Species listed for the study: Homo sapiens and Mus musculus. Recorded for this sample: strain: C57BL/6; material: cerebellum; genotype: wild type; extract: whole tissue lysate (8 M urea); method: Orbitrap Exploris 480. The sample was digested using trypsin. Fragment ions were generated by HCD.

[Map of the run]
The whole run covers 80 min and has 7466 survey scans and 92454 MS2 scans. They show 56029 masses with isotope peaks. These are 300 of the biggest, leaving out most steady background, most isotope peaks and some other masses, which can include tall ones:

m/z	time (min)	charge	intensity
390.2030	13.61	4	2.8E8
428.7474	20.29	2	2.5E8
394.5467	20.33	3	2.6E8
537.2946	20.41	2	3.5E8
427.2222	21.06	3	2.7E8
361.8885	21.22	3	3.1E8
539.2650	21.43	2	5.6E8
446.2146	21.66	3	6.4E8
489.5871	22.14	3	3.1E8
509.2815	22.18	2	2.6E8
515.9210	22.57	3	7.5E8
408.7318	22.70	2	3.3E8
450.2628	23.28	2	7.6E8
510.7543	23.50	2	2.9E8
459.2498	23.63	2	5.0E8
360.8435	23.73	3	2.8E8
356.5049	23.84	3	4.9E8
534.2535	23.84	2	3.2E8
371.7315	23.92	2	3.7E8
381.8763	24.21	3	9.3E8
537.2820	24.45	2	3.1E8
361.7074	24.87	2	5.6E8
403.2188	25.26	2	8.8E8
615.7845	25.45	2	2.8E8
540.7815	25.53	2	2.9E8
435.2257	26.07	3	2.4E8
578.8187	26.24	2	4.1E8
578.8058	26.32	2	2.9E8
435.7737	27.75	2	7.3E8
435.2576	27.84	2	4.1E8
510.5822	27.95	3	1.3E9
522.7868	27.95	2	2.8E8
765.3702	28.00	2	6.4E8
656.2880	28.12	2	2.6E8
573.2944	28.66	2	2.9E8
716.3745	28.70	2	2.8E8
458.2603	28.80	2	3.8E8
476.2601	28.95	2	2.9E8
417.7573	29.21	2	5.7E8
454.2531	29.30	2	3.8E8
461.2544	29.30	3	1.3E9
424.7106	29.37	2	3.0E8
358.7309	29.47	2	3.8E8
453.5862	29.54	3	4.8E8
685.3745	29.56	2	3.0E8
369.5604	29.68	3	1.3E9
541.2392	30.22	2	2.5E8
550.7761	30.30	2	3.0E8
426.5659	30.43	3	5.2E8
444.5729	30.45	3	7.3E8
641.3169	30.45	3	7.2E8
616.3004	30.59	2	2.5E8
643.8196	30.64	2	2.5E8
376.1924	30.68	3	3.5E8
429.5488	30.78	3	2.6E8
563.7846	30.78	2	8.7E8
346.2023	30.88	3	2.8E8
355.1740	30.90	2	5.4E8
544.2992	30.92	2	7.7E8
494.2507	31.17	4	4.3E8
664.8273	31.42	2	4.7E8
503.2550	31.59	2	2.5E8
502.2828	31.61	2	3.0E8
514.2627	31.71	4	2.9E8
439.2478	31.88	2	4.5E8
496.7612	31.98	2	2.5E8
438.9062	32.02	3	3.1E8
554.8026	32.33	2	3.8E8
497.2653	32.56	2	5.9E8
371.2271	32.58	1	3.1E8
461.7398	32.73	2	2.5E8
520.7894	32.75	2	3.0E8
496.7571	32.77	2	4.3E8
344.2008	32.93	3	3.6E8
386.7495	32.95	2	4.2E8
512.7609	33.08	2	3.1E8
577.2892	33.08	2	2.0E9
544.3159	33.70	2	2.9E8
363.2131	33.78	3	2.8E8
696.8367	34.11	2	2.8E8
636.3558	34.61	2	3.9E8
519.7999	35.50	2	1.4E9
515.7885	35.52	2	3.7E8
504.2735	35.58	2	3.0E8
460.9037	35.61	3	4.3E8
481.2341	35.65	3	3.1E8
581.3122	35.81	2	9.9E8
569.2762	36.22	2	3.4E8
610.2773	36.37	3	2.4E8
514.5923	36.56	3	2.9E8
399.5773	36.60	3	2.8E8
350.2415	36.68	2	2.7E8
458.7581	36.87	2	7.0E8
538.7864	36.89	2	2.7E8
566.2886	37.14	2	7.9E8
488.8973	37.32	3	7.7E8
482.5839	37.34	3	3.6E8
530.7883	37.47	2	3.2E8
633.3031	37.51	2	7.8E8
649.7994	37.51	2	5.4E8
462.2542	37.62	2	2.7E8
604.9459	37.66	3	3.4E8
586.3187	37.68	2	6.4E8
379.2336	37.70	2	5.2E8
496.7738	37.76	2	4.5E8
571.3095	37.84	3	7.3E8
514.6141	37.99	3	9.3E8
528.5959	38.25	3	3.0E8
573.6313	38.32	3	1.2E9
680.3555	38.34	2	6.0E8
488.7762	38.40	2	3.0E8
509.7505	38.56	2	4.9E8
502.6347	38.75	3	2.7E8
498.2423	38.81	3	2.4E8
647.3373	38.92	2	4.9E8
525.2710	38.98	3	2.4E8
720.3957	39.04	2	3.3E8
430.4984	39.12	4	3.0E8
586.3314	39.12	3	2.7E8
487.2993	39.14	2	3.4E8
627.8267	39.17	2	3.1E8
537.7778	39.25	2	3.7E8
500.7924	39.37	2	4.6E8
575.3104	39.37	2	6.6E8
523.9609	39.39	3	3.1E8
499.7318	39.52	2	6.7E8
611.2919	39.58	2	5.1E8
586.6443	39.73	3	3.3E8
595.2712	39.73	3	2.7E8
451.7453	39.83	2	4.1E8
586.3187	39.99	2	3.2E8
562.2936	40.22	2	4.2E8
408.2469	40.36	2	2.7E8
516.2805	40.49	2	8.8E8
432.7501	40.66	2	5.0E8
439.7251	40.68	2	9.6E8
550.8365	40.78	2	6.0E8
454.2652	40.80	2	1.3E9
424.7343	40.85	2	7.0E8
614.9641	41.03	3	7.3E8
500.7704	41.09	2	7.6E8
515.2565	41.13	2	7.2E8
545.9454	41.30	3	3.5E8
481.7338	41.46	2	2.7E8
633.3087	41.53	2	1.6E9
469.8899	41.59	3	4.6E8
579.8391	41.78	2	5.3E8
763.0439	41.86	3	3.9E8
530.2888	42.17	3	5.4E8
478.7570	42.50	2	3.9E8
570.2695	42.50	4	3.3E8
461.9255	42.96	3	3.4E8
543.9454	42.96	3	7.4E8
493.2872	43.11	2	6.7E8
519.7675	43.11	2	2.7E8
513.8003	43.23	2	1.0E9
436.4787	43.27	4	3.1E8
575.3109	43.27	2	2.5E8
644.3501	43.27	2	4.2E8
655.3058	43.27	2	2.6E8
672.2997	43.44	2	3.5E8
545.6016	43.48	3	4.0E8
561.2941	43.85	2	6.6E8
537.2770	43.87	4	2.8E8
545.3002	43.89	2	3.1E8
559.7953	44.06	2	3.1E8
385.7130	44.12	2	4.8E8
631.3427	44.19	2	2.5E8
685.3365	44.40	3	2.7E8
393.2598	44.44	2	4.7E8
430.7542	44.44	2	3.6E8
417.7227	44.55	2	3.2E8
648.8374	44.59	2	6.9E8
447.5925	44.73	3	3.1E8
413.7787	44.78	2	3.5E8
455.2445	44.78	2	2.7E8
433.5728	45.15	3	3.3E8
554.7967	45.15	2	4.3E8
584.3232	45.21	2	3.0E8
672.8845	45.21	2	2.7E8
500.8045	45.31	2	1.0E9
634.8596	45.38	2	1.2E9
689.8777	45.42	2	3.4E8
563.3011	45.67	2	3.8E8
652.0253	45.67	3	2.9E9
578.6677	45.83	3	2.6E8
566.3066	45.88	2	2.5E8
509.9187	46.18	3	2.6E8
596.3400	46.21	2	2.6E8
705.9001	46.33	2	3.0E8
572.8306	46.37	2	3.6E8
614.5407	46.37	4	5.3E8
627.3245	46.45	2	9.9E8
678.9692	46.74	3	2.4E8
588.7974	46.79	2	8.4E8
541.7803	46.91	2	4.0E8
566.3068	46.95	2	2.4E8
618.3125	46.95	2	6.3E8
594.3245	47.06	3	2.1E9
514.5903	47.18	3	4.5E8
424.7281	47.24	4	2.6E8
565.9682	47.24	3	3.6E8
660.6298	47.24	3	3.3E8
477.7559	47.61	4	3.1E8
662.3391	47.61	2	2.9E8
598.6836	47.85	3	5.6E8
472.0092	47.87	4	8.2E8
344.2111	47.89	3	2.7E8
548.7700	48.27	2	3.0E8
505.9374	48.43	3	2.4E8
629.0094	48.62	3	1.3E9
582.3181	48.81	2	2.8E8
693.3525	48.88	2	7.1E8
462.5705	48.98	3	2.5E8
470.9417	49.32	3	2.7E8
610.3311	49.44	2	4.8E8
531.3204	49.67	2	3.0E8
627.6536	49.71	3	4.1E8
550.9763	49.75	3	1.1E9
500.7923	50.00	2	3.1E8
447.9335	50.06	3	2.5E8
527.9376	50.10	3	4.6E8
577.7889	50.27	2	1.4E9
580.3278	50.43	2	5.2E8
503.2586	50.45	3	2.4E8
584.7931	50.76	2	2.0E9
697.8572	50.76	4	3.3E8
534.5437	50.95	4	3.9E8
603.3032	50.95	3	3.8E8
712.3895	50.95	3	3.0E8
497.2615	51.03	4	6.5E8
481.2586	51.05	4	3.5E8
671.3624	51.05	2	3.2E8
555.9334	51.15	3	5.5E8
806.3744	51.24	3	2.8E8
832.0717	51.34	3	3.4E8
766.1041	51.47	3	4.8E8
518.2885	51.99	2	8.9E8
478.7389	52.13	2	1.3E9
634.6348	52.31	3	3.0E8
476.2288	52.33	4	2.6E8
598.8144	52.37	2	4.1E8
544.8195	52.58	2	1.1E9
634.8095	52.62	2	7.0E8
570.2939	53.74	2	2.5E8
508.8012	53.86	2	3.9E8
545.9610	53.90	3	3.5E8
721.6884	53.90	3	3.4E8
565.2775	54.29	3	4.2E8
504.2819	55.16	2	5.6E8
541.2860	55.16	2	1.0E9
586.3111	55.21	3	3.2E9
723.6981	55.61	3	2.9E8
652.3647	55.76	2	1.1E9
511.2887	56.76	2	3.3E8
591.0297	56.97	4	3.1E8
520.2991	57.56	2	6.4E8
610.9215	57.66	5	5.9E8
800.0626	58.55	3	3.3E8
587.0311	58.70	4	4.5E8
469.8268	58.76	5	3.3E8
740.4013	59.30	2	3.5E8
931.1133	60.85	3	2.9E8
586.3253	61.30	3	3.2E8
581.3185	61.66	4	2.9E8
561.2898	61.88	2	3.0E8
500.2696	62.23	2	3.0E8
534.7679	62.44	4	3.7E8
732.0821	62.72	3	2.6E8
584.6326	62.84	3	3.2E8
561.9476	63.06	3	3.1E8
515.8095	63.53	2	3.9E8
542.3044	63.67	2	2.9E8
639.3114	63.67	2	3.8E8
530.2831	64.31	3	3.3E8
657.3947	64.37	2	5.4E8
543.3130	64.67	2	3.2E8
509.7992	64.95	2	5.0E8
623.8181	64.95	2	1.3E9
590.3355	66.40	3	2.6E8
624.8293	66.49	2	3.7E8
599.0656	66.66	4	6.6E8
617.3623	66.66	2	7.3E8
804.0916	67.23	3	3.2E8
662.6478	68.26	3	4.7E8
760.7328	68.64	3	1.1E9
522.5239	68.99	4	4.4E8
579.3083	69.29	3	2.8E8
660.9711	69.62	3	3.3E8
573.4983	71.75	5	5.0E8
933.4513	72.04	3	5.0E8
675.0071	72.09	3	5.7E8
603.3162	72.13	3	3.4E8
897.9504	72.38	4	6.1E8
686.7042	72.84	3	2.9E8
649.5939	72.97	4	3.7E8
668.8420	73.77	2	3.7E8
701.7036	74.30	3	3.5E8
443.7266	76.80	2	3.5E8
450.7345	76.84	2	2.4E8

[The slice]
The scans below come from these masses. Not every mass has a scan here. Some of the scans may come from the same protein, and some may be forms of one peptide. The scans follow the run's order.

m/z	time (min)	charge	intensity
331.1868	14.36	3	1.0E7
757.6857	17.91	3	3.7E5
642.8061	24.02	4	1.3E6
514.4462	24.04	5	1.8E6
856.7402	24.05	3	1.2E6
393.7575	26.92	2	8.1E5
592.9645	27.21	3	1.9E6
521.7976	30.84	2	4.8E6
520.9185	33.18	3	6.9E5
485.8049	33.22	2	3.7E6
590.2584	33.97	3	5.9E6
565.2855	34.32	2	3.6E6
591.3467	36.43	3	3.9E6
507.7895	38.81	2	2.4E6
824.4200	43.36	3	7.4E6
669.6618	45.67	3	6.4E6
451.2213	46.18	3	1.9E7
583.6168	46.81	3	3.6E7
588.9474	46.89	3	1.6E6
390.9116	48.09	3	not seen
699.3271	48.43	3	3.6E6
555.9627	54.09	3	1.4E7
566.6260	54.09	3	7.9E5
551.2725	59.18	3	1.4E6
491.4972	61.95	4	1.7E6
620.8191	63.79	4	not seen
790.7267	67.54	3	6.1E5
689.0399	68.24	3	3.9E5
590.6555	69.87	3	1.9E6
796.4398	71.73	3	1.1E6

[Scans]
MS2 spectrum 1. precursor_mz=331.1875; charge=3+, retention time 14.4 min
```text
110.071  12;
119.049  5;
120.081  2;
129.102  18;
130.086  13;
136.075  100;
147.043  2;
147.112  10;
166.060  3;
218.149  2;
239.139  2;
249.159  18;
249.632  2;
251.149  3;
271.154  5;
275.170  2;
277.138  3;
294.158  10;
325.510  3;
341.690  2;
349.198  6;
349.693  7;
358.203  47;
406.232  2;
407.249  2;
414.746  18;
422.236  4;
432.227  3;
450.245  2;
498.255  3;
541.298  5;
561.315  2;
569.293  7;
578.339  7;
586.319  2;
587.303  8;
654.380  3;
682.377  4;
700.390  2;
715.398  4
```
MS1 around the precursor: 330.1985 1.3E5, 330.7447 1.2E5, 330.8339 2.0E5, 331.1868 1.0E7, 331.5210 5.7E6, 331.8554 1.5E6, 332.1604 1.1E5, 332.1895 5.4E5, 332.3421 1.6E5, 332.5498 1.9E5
First choice: YLHRFGAK - near certain
Protein: Glutamate dehydrogenase 1, mitochondrial (Glud1, P26443) (or a close relative)
Assignments:
110.07	imm(H)
120.08	imm(F)
129.10	y_1-H2O
130.09	y_1-NH3
136.08	imm(Y)
147.11	y_1
218.15	y_2
239.14	y_6^3+
249.16	a_2
251.15	internal LH
275.17	y_3
325.51	prec-NH3^3+
349.69	y_6-NH3^2+
358.20	y_6^2+
406.23	y_7-NH3^2+
407.25	internal LHR
414.75	y_7^2+
422.24	y_4
498.26	internal HRFG
561.32	y_5-NH3
578.34	y_5
715.40	y_6

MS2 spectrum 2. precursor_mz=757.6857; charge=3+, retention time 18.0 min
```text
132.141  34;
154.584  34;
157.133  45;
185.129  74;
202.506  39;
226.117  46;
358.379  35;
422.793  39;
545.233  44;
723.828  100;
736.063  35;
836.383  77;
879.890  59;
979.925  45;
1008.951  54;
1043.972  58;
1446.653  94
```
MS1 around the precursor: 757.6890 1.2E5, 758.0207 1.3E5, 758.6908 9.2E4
First choice: LAAGAESPQPASGNSPSEDDRSK - toss-up
Protein: Protein kinase C epsilon type (Prkce, P16054), if the peptide is right
Assignments:
157.13	a_2
185.13	b_2
723.83	y_14^2+
836.38	y_7
879.89	y_17^2+
1043.97	y_21^2+
1446.65	y_14

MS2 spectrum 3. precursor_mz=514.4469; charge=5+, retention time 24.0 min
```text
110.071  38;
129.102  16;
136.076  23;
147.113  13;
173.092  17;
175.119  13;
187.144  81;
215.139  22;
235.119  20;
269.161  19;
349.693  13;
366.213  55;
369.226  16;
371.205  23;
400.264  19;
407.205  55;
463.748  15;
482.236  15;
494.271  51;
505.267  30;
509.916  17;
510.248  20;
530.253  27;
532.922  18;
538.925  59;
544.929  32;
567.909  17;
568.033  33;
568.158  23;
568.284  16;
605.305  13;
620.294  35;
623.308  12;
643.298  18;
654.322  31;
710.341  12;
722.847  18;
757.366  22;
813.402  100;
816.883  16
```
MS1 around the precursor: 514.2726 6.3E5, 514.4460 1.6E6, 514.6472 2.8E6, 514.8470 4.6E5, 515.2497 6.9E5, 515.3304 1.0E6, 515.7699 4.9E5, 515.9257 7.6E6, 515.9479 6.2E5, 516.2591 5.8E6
First choice: IRRAEDSYTSQHTSPESEGAPHL - very likely
Protein: Epidermal growth factor receptor kinase substrate 8-like protein 2 (Eps8l2, Q99K30)
Assignments:
110.07	imm(H)
136.08	imm(Y)
269.16	y_2
366.21	y_3
371.21	b_6^2+
482.24	b_12^3+
494.27	y_5
544.93	b_14^3+
605.31	y_6-H2O
620.29	b_16^3+
623.31	y_6
654.32	b_11^2+
710.34	y_7
722.85	b_12^2+
816.88	b_14^2+

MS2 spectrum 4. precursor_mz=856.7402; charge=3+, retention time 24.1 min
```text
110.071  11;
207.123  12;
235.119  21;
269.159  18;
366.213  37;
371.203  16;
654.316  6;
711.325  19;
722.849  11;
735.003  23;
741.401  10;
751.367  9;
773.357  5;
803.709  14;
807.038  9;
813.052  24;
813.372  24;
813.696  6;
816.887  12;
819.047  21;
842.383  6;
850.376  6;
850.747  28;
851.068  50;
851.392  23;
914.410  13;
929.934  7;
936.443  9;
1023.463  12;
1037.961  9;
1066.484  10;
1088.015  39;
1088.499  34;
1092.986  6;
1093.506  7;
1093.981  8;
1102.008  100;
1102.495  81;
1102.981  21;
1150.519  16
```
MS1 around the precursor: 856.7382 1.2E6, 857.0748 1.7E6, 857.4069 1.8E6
Same neutral mass as scan 3, at another charge and at about the same time. Shared peaks include that scan's b_6^2+, b_11^2+, b_12^2+, b_14^2+, y_2 and y_3.
First choice: IRRAEDSYTSQHTSPESEGAPHL - very likely
Protein: Epidermal growth factor receptor kinase substrate 8-like protein 2 (Eps8l2, Q99K30)
Assignments:
110.07	imm(H)
207.12	internal PH-CO
235.12	internal PH
269.16	y_2
366.21	y_3
371.20	b_6^2+
654.32	b_11^2+
722.85	b_12^2+
741.40	b_6
816.89	b_14^2+
819.05	y_22^3+
850.75	prec-H2O^3+
851.07	prec-NH3^3+
914.41	y_17^2+
929.93	b_16^2+
936.44	y_9
1023.46	y_10
1037.96	b_18^2+
1066.48	b_19^2+
1092.99	b_20-H2O^2+
1093.51	b_20-NH3^2+
1102.01	b_20^2+
1150.52	b_21^2+

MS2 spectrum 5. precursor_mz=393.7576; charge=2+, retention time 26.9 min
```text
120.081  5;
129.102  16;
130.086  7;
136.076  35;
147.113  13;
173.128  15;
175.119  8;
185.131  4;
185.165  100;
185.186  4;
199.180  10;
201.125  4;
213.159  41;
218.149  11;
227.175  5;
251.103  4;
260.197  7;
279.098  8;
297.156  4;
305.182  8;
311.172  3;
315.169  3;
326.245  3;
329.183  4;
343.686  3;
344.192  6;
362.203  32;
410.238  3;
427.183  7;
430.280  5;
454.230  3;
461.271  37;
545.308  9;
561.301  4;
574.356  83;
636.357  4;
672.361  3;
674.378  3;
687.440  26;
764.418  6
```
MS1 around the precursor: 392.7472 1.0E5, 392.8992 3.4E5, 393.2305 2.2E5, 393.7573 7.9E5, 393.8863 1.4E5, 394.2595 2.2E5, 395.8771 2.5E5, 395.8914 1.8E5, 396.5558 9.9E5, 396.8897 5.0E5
First choice: VLLVGSAK - very likely
Protein: Tryptophan--tRNA ligase, mitochondrial (Wars2, Q9CYK1) (or a close relative)
Assignments:
129.10	y_1-H2O
130.09	y_1-NH3
147.11	y_1
185.17	a_2
199.18	internal LL-CO
201.13	y_2-NH3
213.16	b_2
218.15	y_2
227.18	internal LL
305.18	y_3
315.17	internal VGSA
326.25	b_3
344.19	y_4-H2O
362.20	y_4
461.27	y_5
574.36	y_6
687.44	y_7

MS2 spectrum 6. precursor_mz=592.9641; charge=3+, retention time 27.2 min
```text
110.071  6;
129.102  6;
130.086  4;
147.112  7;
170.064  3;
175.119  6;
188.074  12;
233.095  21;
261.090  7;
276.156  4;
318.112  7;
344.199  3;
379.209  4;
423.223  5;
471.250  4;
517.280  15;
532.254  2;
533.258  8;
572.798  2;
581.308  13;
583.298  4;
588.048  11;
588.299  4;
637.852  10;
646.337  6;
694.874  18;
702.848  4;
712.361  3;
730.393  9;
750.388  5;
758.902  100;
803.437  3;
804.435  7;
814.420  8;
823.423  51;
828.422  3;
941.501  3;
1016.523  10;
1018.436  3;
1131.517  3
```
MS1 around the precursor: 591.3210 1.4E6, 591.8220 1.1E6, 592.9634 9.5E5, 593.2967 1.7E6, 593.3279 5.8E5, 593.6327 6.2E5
First choice: MEGANIQPNRVTYQR - near certain
Protein: Leucine-rich PPR motif-containing protein, mitochondrial (Lrpprc, Q6PB66)
Assignments:
175.12	y_1
233.10	a_2
261.09	b_2
318.11	b_3
517.28	y_8^2+
572.80	y_9-NH3^2+
581.31	y_9^2+
637.85	y_10^2+
694.87	y_11^2+
730.39	y_12^2+
750.39	y_13-NH3^2+
758.90	y_13^2+
814.42	y_14-H2O^2+
823.42	y_14^2+
1016.52	y_8-NH3

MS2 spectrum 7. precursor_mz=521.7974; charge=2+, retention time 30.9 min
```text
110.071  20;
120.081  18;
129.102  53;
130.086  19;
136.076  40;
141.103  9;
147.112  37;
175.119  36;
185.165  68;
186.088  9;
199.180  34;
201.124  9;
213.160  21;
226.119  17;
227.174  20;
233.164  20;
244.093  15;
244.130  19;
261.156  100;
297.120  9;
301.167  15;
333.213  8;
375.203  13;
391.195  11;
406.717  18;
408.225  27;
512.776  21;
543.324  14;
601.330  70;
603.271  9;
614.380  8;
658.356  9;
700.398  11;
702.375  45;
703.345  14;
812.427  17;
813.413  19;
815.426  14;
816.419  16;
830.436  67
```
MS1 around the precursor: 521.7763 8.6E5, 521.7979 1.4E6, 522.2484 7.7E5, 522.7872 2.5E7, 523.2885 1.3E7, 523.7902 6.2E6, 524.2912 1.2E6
First choice: LVQTPLTDR - near certain
Protein: Cytoplasmic dynein 1 heavy chain 1 (Dync1h1, Q9JHU4)
Assignments:
175.12	y_1
185.17	a_2
213.16	b_2
244.13	y_4-NH3^2+
301.17	y_5^2+
391.20	y_3
406.72	y_7-H2O^2+
601.33	y_5
702.38	y_6
812.43	y_7-H2O
813.41	y_7-NH3
830.44	y_7

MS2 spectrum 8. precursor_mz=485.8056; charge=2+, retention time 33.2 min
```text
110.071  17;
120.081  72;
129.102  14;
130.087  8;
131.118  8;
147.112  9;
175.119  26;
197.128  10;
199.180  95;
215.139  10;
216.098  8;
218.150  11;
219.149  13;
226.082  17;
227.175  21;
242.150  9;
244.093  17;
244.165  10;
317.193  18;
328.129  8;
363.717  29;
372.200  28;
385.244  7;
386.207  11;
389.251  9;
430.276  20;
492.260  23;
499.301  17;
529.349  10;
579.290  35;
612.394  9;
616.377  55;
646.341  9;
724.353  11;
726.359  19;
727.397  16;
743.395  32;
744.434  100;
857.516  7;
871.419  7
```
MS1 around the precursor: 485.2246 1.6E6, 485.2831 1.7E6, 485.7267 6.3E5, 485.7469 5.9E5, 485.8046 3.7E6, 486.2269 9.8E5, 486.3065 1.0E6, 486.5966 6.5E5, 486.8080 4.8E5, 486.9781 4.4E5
First choice: LIQSVIAAR - near certain
Protein: NAD(+) hydrolase SARM1 (Sarm1, Q6PDS3)
Assignments:
175.12	y_1
199.18	a_2
216.10	internal QS
227.18	b_2
242.15	internal IQ
317.19	y_3
363.72	y_7-H2O^2+
430.28	y_4
529.35	y_5
616.38	y_6
744.43	y_7
857.52	y_8

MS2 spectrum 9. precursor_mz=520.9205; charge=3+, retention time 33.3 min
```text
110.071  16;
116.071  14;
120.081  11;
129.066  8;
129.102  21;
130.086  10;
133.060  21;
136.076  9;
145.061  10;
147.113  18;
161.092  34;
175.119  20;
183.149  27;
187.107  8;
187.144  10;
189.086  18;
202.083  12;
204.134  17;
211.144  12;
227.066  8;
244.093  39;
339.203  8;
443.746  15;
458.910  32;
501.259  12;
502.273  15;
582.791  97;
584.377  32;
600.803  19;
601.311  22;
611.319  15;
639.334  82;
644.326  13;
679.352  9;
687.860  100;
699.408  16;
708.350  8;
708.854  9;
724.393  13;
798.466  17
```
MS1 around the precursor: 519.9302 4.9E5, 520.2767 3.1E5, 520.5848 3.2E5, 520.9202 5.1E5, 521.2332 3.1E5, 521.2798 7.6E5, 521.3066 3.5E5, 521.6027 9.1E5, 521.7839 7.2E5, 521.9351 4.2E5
First choice: SGGASPWWAAGGRGSR via the M+1 peak - very likely
Protein: NAD(+) hydrolase SARM1 (Sarm1, Q6PDS3)
Assignments:
145.06	b_2
175.12	y_1
202.08	b_3
600.80	y_11^2+
644.33	y_12^2+
708.35	y_14^2+
708.85	y_14^2+ isotope

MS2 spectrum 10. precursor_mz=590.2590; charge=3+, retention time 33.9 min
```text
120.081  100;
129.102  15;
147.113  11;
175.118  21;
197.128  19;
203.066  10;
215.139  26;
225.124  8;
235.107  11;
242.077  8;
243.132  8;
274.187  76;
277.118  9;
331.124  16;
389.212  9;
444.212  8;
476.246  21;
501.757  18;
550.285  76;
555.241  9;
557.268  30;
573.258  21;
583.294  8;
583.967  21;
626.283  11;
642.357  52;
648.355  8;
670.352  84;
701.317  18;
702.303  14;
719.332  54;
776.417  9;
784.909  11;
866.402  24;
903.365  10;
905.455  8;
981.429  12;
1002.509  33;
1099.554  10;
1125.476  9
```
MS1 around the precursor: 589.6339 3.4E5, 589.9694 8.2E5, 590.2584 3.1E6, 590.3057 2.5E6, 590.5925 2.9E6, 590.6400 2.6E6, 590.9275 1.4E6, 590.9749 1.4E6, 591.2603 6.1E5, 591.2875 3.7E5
First choice: ELSDQAGSDFENSDVR - near certain
Protein: Heat shock 70 kDa protein 12A (Hspa12a, Q8K0U4)
Assignments:
120.08	imm(F)
175.12	y_1
203.07	internal SD
215.14	a_2
225.12	b_2-H2O
243.13	b_2
274.19	y_2
277.12	internal FE
331.12	internal SDQ
389.21	y_3
444.21	internal LSDQ
476.25	y_4
555.24	b_5-H2O
573.26	b_5
626.28	b_6-H2O
701.32	b_7
702.30	y_6-NH3
719.33	y_6
866.40	y_7
903.37	b_9
981.43	y_8
1125.48	y_10
Likely co-fragmented peptide: DREVGIPPEQSLETAK [z=3] - y_1 147.11, b_5 557.27, y_6 648.36, b_6 670.35, y_7 776.42, y_8 905.46, y_9 1002.51

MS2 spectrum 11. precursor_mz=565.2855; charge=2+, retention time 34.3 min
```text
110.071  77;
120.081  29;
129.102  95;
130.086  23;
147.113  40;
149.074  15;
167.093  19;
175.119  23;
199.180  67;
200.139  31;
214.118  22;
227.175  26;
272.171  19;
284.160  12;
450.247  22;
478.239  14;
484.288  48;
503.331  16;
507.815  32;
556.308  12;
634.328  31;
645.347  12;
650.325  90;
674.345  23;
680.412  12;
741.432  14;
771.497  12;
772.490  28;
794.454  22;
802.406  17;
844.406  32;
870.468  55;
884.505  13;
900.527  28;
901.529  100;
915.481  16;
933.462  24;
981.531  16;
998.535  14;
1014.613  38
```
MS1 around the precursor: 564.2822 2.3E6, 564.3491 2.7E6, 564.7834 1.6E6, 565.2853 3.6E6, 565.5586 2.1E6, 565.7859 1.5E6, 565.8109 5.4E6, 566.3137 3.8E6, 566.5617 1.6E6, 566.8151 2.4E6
First choice: MQEENIIPR - very likely
Protein: Leucine-rich PPR motif-containing protein, mitochondrial (Lrpprc, Q6PB66)
Assignments:
175.12	y_1
272.17	y_2
741.43	y_6
870.47	y_7
998.54	y_8

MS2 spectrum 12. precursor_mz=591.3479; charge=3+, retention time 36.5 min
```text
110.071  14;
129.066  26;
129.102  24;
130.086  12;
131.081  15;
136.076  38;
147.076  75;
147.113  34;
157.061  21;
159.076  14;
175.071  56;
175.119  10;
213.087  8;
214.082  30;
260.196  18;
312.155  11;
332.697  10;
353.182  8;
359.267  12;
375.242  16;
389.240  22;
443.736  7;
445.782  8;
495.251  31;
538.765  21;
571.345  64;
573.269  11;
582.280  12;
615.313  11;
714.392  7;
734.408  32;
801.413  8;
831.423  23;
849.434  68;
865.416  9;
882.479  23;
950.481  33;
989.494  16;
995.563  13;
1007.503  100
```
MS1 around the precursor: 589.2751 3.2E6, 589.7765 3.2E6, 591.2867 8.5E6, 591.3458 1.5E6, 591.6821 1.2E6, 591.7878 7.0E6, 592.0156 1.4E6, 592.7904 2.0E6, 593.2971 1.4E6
First choice: RKLEHLITELVHQR - very likely
Protein: Cytoplasmic dynein 1 heavy chain 1 (Dync1h1, Q9JHU4)
Assignments:
110.07	imm(H)
175.12	y_1
332.70	b_5^2+
389.24	b_6^2+
445.78	b_7^2+
882.48	y_7
995.56	y_8

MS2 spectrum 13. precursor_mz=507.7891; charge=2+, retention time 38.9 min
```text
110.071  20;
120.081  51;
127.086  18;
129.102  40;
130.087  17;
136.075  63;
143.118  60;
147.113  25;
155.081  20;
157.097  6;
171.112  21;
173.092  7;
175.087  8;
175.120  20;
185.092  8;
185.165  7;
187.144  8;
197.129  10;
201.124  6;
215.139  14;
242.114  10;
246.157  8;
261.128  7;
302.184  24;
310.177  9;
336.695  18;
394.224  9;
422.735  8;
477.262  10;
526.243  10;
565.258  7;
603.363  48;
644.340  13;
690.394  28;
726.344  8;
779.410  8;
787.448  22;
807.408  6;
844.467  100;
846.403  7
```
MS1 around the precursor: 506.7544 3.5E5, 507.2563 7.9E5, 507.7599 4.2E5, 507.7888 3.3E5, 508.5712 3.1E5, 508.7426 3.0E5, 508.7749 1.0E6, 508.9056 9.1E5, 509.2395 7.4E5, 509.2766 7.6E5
First choice: AVGPSPFLAR - near certain
Protein: Endonuclease/exonuclease/phosphatase family domain-containing protein 1 (Eepd1, Q3TGW2)
Assignments:
120.08	imm(F)
127.09	internal GP-CO
129.10	internal VG-CO
143.12	a_2
155.08	internal GP
157.10	internal VG
171.11	b_2
175.12	y_1
185.09	internal PS
242.11	internal GPS
246.16	y_2
302.18	y_5^2+
336.70	y_6-H2O^2+
394.22	y_7^2+
422.74	y_8^2+
603.36	y_5
690.39	y_6
787.45	y_7
844.47	y_8

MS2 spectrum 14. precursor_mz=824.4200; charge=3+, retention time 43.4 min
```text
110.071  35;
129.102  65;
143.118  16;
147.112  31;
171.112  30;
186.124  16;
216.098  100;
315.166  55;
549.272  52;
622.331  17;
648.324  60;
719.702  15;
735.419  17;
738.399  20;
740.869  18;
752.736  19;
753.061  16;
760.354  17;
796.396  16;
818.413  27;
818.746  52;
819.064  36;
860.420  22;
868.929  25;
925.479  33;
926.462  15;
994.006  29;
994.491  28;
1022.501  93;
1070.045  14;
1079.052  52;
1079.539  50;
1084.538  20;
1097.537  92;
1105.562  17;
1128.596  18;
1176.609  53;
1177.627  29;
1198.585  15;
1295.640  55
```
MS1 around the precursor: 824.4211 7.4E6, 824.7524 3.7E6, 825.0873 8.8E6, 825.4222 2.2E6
First choice: TNVLGHLQQGGAPTPFDRNYGTK - near certain
Protein: ATP-dependent 6-phosphofructokinase, liver type (Pfkl, P12382)
Assignments:
110.07	imm(H)
129.10	y_1-H2O
143.12	internal LG-CO
147.11	y_1
171.11	internal LG
216.10	b_2
315.17	b_3
549.27	y_9^2+
622.33	b_6
648.32	y_11^2+
719.70	y_20^3+
735.42	b_7
738.40	y_6
740.87	y_14^2+
818.41	prec-H2O^3+
818.75	prec-NH3^3+
860.42	y_16-NH3^2+
868.93	y_16^2+
925.48	y_17^2+
994.01	y_18^2+
1022.50	y_19^2+
1070.05	y_20-H2O^2+
1079.05	y_20^2+
1079.54	y_9-H2O
1097.54	y_9
1105.56	b_11
1128.60	y_21^2+
1176.61	b_12
1198.59	y_10
1295.64	y_11

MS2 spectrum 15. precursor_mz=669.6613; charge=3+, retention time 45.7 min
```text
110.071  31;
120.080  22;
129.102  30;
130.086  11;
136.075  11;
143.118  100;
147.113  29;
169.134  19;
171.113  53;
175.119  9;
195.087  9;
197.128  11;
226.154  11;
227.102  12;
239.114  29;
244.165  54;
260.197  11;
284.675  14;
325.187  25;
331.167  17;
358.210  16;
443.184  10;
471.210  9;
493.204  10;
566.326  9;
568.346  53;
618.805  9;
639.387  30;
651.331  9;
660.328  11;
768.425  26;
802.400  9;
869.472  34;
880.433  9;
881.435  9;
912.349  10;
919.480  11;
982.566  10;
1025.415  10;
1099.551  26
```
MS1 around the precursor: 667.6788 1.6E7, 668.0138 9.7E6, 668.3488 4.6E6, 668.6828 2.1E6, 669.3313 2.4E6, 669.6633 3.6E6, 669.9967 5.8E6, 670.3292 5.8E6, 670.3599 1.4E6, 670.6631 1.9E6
First choice: not identified

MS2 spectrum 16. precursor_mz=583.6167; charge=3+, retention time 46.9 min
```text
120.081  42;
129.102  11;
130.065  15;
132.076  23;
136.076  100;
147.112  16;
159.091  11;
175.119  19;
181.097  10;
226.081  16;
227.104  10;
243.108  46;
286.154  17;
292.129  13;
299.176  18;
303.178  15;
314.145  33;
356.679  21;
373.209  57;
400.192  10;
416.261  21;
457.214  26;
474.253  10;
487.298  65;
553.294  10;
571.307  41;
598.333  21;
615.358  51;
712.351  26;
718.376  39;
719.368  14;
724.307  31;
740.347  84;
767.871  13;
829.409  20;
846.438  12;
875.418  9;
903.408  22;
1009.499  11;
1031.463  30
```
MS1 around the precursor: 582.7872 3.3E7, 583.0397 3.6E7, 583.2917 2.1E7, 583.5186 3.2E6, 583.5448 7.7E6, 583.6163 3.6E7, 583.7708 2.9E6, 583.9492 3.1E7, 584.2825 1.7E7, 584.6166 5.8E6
First choice: ARGDGPWYQFPTPEK - near certain
Protein: NADH dehydrogenase [ubiquinone] 1 beta subcomplex subunit 5, mitochondrial (Ndufb5, Q9CQH3)
Assignments:
120.08	imm(F)
129.10	y_1-H2O
136.08	imm(Y)
147.11	y_1
159.09	imm(W)
227.10	internal PE
286.15	y_5^2+
292.13	internal YQ
373.21	y_3
400.19	b_4
457.21	b_5
474.25	y_4
553.29	y_5-H2O
571.31	y_5
712.35	a_7
718.38	y_6
740.35	b_7
829.41	y_7-NH3
846.44	y_7
875.42	a_8
903.41	b_8
1009.50	y_8
1031.46	b_9
Likely co-fragmented peptide: NQALNTDNYGHDLASVQALQR [z=4] - y_1 175.12, b_2 243.11, y_2 303.18, b_3 314.15, y_3 416.26, y_4 487.30, y_5 615.36

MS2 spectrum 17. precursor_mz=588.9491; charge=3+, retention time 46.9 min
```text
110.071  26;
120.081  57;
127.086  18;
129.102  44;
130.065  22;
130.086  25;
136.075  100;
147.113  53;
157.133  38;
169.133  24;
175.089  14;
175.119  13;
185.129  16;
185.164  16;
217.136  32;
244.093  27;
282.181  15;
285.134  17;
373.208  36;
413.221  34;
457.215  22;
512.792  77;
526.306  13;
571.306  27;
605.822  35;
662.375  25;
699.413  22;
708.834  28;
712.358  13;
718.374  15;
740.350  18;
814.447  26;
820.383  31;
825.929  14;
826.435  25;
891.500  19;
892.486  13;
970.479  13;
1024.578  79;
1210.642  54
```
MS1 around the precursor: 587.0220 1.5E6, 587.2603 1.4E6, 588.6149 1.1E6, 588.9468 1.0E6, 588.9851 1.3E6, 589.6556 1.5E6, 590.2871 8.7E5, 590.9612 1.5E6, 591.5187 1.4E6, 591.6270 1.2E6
First choice: no peptide assigned

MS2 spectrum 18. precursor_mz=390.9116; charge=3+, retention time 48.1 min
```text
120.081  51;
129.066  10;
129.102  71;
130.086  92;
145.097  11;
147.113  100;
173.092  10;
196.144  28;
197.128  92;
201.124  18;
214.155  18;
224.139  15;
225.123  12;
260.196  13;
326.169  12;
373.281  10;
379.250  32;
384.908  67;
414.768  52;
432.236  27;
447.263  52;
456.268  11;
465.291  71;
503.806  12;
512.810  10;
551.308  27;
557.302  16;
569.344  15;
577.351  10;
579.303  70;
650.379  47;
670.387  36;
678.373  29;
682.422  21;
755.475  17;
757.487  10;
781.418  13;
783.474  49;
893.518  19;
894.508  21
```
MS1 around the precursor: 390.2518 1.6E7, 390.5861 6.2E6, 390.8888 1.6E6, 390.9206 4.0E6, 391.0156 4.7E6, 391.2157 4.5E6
First choice: QLTALRDLIK - near certain
Protein: Arf-GAP with SH3 domain, ANK repeat and PH domain-containing protein 1 (Asap1, Q9QWY8)
Assignments:
129.10	y_1-H2O
130.09	y_1-NH3
145.10	internal TA-CO
147.11	y_1
173.09	internal TA
214.16	a_2
224.14	b_2-H2O
225.12	b_2-NH3
260.20	y_2
326.17	b_3-NH3
373.28	y_3
379.25	y_6^2+
384.91	prec-H2O^3+
414.77	y_7^2+
447.26	b_8-H2O^2+
456.27	b_8^2+
465.29	y_8^2+
503.81	b_9-H2O^2+
512.81	b_9^2+
757.49	y_6
781.42	b_7-NH3
893.52	b_8-H2O
894.51	b_8-NH3

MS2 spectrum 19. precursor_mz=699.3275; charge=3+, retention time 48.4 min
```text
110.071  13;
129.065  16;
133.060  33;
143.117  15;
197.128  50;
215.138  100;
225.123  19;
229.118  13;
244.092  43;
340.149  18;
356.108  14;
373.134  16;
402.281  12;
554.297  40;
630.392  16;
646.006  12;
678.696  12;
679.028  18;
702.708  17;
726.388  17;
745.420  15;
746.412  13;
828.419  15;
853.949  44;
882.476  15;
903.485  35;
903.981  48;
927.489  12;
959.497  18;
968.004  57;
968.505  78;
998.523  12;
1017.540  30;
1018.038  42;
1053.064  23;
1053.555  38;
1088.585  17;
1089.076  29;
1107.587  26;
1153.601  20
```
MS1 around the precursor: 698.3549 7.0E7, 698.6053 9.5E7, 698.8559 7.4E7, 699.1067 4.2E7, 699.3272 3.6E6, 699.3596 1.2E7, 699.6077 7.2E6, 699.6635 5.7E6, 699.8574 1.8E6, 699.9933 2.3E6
First choice: unassigned
Several fragments fit a peptide of similar m/z: EIDQEAAVEVSQLRDPQHDLDRVK [z=4] - y_3 402.28, y_5 630.39, y_6 745.42, y_7 882.48, y_9 1107.59

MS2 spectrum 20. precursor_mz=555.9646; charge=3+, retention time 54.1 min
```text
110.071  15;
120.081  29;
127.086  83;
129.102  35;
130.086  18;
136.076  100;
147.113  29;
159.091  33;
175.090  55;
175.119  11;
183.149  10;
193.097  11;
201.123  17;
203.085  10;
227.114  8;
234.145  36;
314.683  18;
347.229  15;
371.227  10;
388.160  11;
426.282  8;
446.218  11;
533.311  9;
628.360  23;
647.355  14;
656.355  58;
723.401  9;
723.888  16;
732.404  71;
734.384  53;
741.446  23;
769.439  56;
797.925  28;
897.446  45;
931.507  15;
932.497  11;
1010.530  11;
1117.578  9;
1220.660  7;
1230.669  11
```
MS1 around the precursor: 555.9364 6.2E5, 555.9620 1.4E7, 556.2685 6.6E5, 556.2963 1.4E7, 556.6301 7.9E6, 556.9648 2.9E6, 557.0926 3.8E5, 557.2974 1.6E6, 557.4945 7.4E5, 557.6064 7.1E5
First choice: AMSRPILYSNWLSK - near certain
Protein: Cytoplasmic dynein 1 heavy chain 1 (Dync1h1, Q9JHU4)
Assignments:
129.10	y_1-H2O
130.09	y_1-NH3
136.08	imm(Y)
147.11	y_1
159.09	imm(W)
175.09	a_2
201.12	internal LS
203.09	b_2
234.15	y_2
347.23	y_3
388.16	internal SNW
446.22	b_4
533.31	y_4
628.36	a_6
647.36	y_5
656.36	b_6
723.40	y_12-H2O^2+
723.89	y_12-NH3^2+
732.40	y_12^2+
734.38	y_6
741.45	a_7
769.44	b_7
797.93	y_13^2+
897.45	y_7
932.50	b_8
1010.53	y_8
1220.66	y_10

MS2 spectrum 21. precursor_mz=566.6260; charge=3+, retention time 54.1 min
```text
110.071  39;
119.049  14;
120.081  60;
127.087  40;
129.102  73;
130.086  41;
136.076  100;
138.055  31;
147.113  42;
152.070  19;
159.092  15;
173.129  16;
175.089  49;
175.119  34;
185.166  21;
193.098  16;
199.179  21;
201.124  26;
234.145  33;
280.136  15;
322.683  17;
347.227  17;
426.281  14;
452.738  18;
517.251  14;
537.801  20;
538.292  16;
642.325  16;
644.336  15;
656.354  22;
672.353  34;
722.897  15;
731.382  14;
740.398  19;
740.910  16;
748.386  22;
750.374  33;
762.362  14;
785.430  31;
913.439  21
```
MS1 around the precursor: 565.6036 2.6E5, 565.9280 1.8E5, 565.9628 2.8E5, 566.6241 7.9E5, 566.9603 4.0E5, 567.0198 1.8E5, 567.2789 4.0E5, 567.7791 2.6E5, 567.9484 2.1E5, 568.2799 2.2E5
Against scan 20, this peptide measures about 31.98 Da heavier. The peaks in common include scan 20's y_1, y_2 and y_3.
First choice: AM(ox)SRPILYSNW(ox)LSK - likely
Protein: Cytoplasmic dynein 1 heavy chain 1 (Dync1h1, Q9JHU4), if the peptide is right
Assignments:
129.10	y_1-H2O
130.09	y_1-NH3
136.08	imm(Y)
147.11	y_1
159.09	imm(W)
234.15	y_2
280.14	b_5^2+
347.23	y_3
672.35	b_6
740.40	y_12^2+
750.37	y_6
785.43	b_7
913.44	y_7

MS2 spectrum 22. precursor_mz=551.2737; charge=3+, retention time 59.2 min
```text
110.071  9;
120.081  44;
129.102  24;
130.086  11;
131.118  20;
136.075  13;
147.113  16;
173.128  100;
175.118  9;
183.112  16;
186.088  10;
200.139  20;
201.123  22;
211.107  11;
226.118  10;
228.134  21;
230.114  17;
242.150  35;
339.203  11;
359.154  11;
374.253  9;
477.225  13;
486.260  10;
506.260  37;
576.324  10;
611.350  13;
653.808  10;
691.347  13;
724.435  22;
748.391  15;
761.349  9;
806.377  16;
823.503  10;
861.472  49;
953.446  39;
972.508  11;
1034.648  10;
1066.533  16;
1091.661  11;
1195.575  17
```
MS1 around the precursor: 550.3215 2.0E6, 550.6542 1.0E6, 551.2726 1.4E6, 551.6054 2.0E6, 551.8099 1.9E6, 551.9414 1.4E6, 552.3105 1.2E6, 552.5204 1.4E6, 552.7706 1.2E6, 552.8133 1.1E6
First choice: LNTQEIFDDW(ox)ARK - very likely
Protein: Cytoplasmic dynein 1 heavy chain 1 (Dync1h1, Q9JHU4)
Assignments:
120.08	imm(F)
129.10	y_1-H2O
130.09	y_1-NH3
147.11	y_1
200.14	a_2
211.11	b_2-NH3
228.13	b_2
359.15	internal TQE
374.25	y_3
477.23	y_7^2+
576.32	y_4
653.81	y_10-NH3^2+
691.35	y_5
761.35	y_12-NH3^2+
806.38	y_6
953.45	y_7
1066.53	y_8
1195.58	y_9

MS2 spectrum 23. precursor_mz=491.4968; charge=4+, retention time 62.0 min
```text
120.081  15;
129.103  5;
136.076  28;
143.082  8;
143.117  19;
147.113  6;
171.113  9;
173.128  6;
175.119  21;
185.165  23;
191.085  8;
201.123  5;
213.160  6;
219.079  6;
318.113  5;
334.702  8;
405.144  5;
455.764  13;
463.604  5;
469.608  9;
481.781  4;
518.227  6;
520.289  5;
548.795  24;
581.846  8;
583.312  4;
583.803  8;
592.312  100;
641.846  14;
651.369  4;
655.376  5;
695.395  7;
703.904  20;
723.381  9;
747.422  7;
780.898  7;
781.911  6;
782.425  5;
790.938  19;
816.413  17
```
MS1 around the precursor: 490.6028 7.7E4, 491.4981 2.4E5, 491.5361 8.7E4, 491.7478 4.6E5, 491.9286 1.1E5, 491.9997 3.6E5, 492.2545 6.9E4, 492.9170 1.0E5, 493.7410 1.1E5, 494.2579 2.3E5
First choice: ISMADYVSGELEHVTRR - near certain
Protein: ATP-dependent 6-phosphofructokinase, liver type (Pfkl, P12382)
Assignments:
136.08	imm(Y)
173.13	a_2
175.12	y_1
191.09	internal SM-CO
201.12	b_2
219.08	internal SM
318.11	internal MAD
334.70	y_5^2+
405.14	internal SMAD
455.76	y_7^2+
518.23	b_5
520.29	y_8^2+
548.80	y_9^2+
583.31	y_10-H2O^2+
583.80	y_10-NH3^2+
592.31	y_10^2+
641.85	y_11^2+
651.37	y_5-NH3
723.38	y_12^2+
780.90	y_13^2+
816.41	y_14^2+

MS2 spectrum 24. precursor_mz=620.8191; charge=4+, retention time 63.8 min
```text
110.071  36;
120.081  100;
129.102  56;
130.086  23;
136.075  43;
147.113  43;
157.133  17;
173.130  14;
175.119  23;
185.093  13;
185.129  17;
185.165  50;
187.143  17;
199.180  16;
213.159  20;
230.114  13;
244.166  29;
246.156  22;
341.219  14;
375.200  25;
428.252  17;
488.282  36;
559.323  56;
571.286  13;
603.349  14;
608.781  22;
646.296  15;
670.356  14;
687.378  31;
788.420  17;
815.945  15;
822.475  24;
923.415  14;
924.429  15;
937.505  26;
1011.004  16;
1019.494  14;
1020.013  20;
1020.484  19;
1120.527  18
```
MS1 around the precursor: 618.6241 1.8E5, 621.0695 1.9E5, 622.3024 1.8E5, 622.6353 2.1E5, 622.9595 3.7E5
Against scan 7, this peptide measures about 1437.67 Da heavier. Shared peaks include scan 7's b_2 and y_1. Moved by the same mass, divided by the ion's charge: that scan's y_5^2+ to 1020.01 (y_17^2+ here).
First choice: LVQTPLTDRC(cam)YLTMTQALEAR - near certain
Protein: Cytoplasmic dynein 1 heavy chain 1 (Dync1h1, Q9JHU4)
Assignments:
136.08	imm(Y)
175.12	y_1
185.17	a_2
213.16	b_2
246.16	y_2
341.22	b_3
375.20	y_3
488.28	y_4
559.32	y_5
670.36	y_6-NH3
687.38	y_6
788.42	y_7
1011.00	y_17-H2O^2+
1020.01	y_17^2+

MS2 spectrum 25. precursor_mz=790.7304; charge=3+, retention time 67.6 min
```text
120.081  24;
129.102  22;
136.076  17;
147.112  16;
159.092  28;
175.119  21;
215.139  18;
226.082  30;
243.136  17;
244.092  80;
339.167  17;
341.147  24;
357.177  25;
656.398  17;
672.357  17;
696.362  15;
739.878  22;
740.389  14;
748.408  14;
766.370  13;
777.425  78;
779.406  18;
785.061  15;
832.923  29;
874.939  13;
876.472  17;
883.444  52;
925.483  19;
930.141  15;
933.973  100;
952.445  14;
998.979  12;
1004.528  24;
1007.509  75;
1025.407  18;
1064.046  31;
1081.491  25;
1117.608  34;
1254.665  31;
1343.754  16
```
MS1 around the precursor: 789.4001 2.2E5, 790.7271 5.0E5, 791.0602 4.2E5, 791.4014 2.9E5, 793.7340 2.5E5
First choice: Q(deam)NLFTTWSHHLQQANIQFR - likely; or QN(deam)LFTTWSHHLQQANIQFR - long shot
Positional isomers that this scan does not fully resolve.
Protein: Cytoplasmic dynein 1 heavy chain 1 (Dync1h1, Q9JHU4)
Assignments (best match):
120.08	imm(F)
159.09	imm(W)
175.12	y_1
226.08	b_2-H2O
244.09	b_2
339.17	b_3-H2O
357.18	b_3
696.36	y_11^2+
739.88	y_12^2+
748.41	y_6
785.06	prec-NH3^3+
832.92	y_13^2+
874.94	y_14-NH3^2+
876.47	y_7
883.44	y_14^2+
933.97	y_15^2+
952.45	b_16-NH3^2+
998.98	y_16-NH3^2+
1004.53	y_8
1007.51	y_16^2+
1064.05	y_17^2+
1117.61	y_9
1254.67	y_10

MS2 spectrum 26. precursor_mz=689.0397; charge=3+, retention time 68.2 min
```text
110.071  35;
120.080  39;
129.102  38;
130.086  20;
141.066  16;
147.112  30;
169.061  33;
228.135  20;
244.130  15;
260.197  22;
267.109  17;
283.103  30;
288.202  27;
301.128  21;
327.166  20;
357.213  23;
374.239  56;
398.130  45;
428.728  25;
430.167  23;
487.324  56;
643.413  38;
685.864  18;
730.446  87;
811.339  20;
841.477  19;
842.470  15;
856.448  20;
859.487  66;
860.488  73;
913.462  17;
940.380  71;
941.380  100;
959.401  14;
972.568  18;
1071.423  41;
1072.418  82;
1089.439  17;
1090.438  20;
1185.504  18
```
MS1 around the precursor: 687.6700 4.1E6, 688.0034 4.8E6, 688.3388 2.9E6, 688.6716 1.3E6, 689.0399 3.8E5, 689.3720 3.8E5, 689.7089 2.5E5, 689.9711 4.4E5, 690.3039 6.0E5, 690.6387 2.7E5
First choice: APLSLHIVSFSGPQDLDLR - toss-up
Protein: von Willebrand factor A domain-containing protein 7 (Vwa7, Q9JHA8), if the peptide is right
Assignments:
110.07	imm(H)
120.08	imm(F)
288.20	y_2
428.73	y_7^2+
856.45	y_7
913.46	y_8

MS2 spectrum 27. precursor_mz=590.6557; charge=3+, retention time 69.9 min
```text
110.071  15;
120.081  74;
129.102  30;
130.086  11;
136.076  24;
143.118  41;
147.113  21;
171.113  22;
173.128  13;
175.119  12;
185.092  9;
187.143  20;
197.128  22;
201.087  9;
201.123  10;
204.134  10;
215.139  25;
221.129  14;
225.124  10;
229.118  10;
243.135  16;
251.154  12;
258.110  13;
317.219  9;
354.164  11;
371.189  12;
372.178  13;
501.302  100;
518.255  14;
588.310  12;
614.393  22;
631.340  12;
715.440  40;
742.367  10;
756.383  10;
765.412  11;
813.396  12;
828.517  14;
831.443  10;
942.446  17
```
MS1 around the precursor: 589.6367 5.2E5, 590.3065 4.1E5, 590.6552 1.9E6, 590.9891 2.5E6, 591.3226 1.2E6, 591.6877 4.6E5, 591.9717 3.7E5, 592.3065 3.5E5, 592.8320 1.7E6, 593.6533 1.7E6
First choice: ELELQEAELTLPSLGK - near certain
Protein: Excitatory amino acid transporter 4 (Slc1a6, O35544)
Assignments:
129.10	y_1-H2O
130.09	y_1-NH3
143.12	internal LG-CO
147.11	y_1
171.11	internal LG
173.13	internal SL-CO
185.09	internal PS
201.09	internal EA
201.12	internal SL
204.13	y_2
215.14	a_2
225.12	b_2-H2O
243.14	b_2
251.15	y_5^2+
258.11	internal QE
317.22	y_3
354.16	b_3-H2O
372.18	b_3
501.30	y_5
614.39	y_6
715.44	y_7
742.37	b_6
813.40	b_7
828.52	y_8
942.45	b_8

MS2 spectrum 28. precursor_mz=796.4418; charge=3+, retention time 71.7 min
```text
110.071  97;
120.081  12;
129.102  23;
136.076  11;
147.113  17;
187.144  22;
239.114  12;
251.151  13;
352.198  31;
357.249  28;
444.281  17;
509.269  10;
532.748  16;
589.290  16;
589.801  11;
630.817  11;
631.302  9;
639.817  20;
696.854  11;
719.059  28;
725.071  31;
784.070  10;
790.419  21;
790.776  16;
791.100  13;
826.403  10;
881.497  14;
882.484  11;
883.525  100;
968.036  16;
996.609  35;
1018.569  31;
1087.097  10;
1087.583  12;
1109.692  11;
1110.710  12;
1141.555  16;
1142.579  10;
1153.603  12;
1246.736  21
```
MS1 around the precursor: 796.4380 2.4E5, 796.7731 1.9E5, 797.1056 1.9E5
First choice: TLHTTASNW(ox)LHLIPQTLSPLK - likely
Protein: Cytoplasmic dynein 1 heavy chain 1 (Dync1h1, Q9JHU4), if the peptide is right
Assignments:
110.07	imm(H)
129.10	y_1-H2O
147.11	y_1
187.14	a_2
239.11	internal HT
251.15	internal LH
352.20	b_3
357.25	y_3
444.28	y_4
631.30	b_11-NH3^2+
639.82	b_11^2+
826.40	b_8
883.53	y_8
968.04	y_17^2+
996.61	y_9
1018.57	y_18^2+
1087.10	y_19^2+
1109.69	y_10
1141.56	b_10

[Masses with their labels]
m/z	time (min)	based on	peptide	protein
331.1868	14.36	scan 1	YLHRFGAK	Glud1 (or a close relative)
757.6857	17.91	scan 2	LAAGAESPQPASGNSPSEDDRSK (uncertain)	Prkce, if the peptide is right
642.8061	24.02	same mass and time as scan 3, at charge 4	IRRAEDSYTSQHTSPESEGAPHL	Eps8l2
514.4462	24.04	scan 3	IRRAEDSYTSQHTSPESEGAPHL	Eps8l2
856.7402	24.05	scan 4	IRRAEDSYTSQHTSPESEGAPHL	Eps8l2
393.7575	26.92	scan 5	VLLVGSAK	Wars2 (or a close relative)
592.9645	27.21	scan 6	MEGANIQPNRVTYQR	Lrpprc
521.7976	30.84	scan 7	LVQTPLTDR	Dync1h1
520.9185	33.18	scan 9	SGGASPWWAAGGRGSR via the M+1 peak	Sarm1
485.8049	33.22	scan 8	LIQSVIAAR	Sarm1
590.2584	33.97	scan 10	ELSDQAGSDFENSDVR	Hspa12a
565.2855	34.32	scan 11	MQEENIIPR	Lrpprc
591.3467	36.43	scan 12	RKLEHLITELVHQR	Dync1h1
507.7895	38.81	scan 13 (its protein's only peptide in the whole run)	AVGPSPFLAR	Eepd1 (rests on one peptide)
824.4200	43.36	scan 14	TNVLGHLQQGGAPTPFDRNYGTK	Pfkl
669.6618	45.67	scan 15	no label	-
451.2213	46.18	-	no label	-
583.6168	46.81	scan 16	ARGDGPWYQFPTPEK	Ndufb5
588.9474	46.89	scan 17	no label	-
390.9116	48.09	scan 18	QLTALRDLIK	Asap1
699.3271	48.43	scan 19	no label	-
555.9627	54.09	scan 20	AMSRPILYSNWLSK	Dync1h1
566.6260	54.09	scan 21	AM(ox)SRPILYSNW(ox)LSK (uncertain)	Dync1h1, if the peptide is right
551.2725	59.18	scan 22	LNTQEIFDDW(ox)ARK	Dync1h1
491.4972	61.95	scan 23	ISMADYVSGELEHVTRR	Pfkl
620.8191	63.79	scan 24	LVQTPLTDRC(cam)YLTMTQALEAR	Dync1h1
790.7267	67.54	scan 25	Q(deam)NLFTTWSHHLQQANIQFR (site uncertain)	Dync1h1
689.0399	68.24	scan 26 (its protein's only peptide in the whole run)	APLSLHIVSFSGPQDLDLR (uncertain)	Vwa7, if the peptide is right (rests on one peptide)
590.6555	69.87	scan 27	ELELQEAELTLPSLGK	Slc1a6
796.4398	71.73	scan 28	TLHTTASNW(ox)LHLIPQTLSPLK (uncertain)	Dync1h1, if the peptide is right

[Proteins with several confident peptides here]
- Scans 6 and 11: 2 peptides of Leucine-rich PPR motif-containing protein, mitochondrial (Lrpprc, Q6PB66). These scans cover residues 187-201 and 980-988 of its 1392 residues.
- Scans 7, 12, 20, 22, 24 and 25: 6 peptides of Cytoplasmic dynein 1 heavy chain 1 (Dync1h1, Q9JHU4). These scans cover residues 691-703, 1804-1817, 1877-1897, 2864-2877 and 3524-3542 of its 4644 residues. Scans 21 and 28 may belong here too.
- Scans 8 and 9: 2 peptides of NAD(+) hydrolase SARM1 (Sarm1, Q6PDS3). These scans cover residues 36-51 and 607-615 of its 724 residues.
- Scans 14 and 23: 2 peptides of ATP-dependent 6-phosphofructokinase, liver type (Pfkl, P12382). These scans cover residues 655-677 and 756-772 of its 780 residues.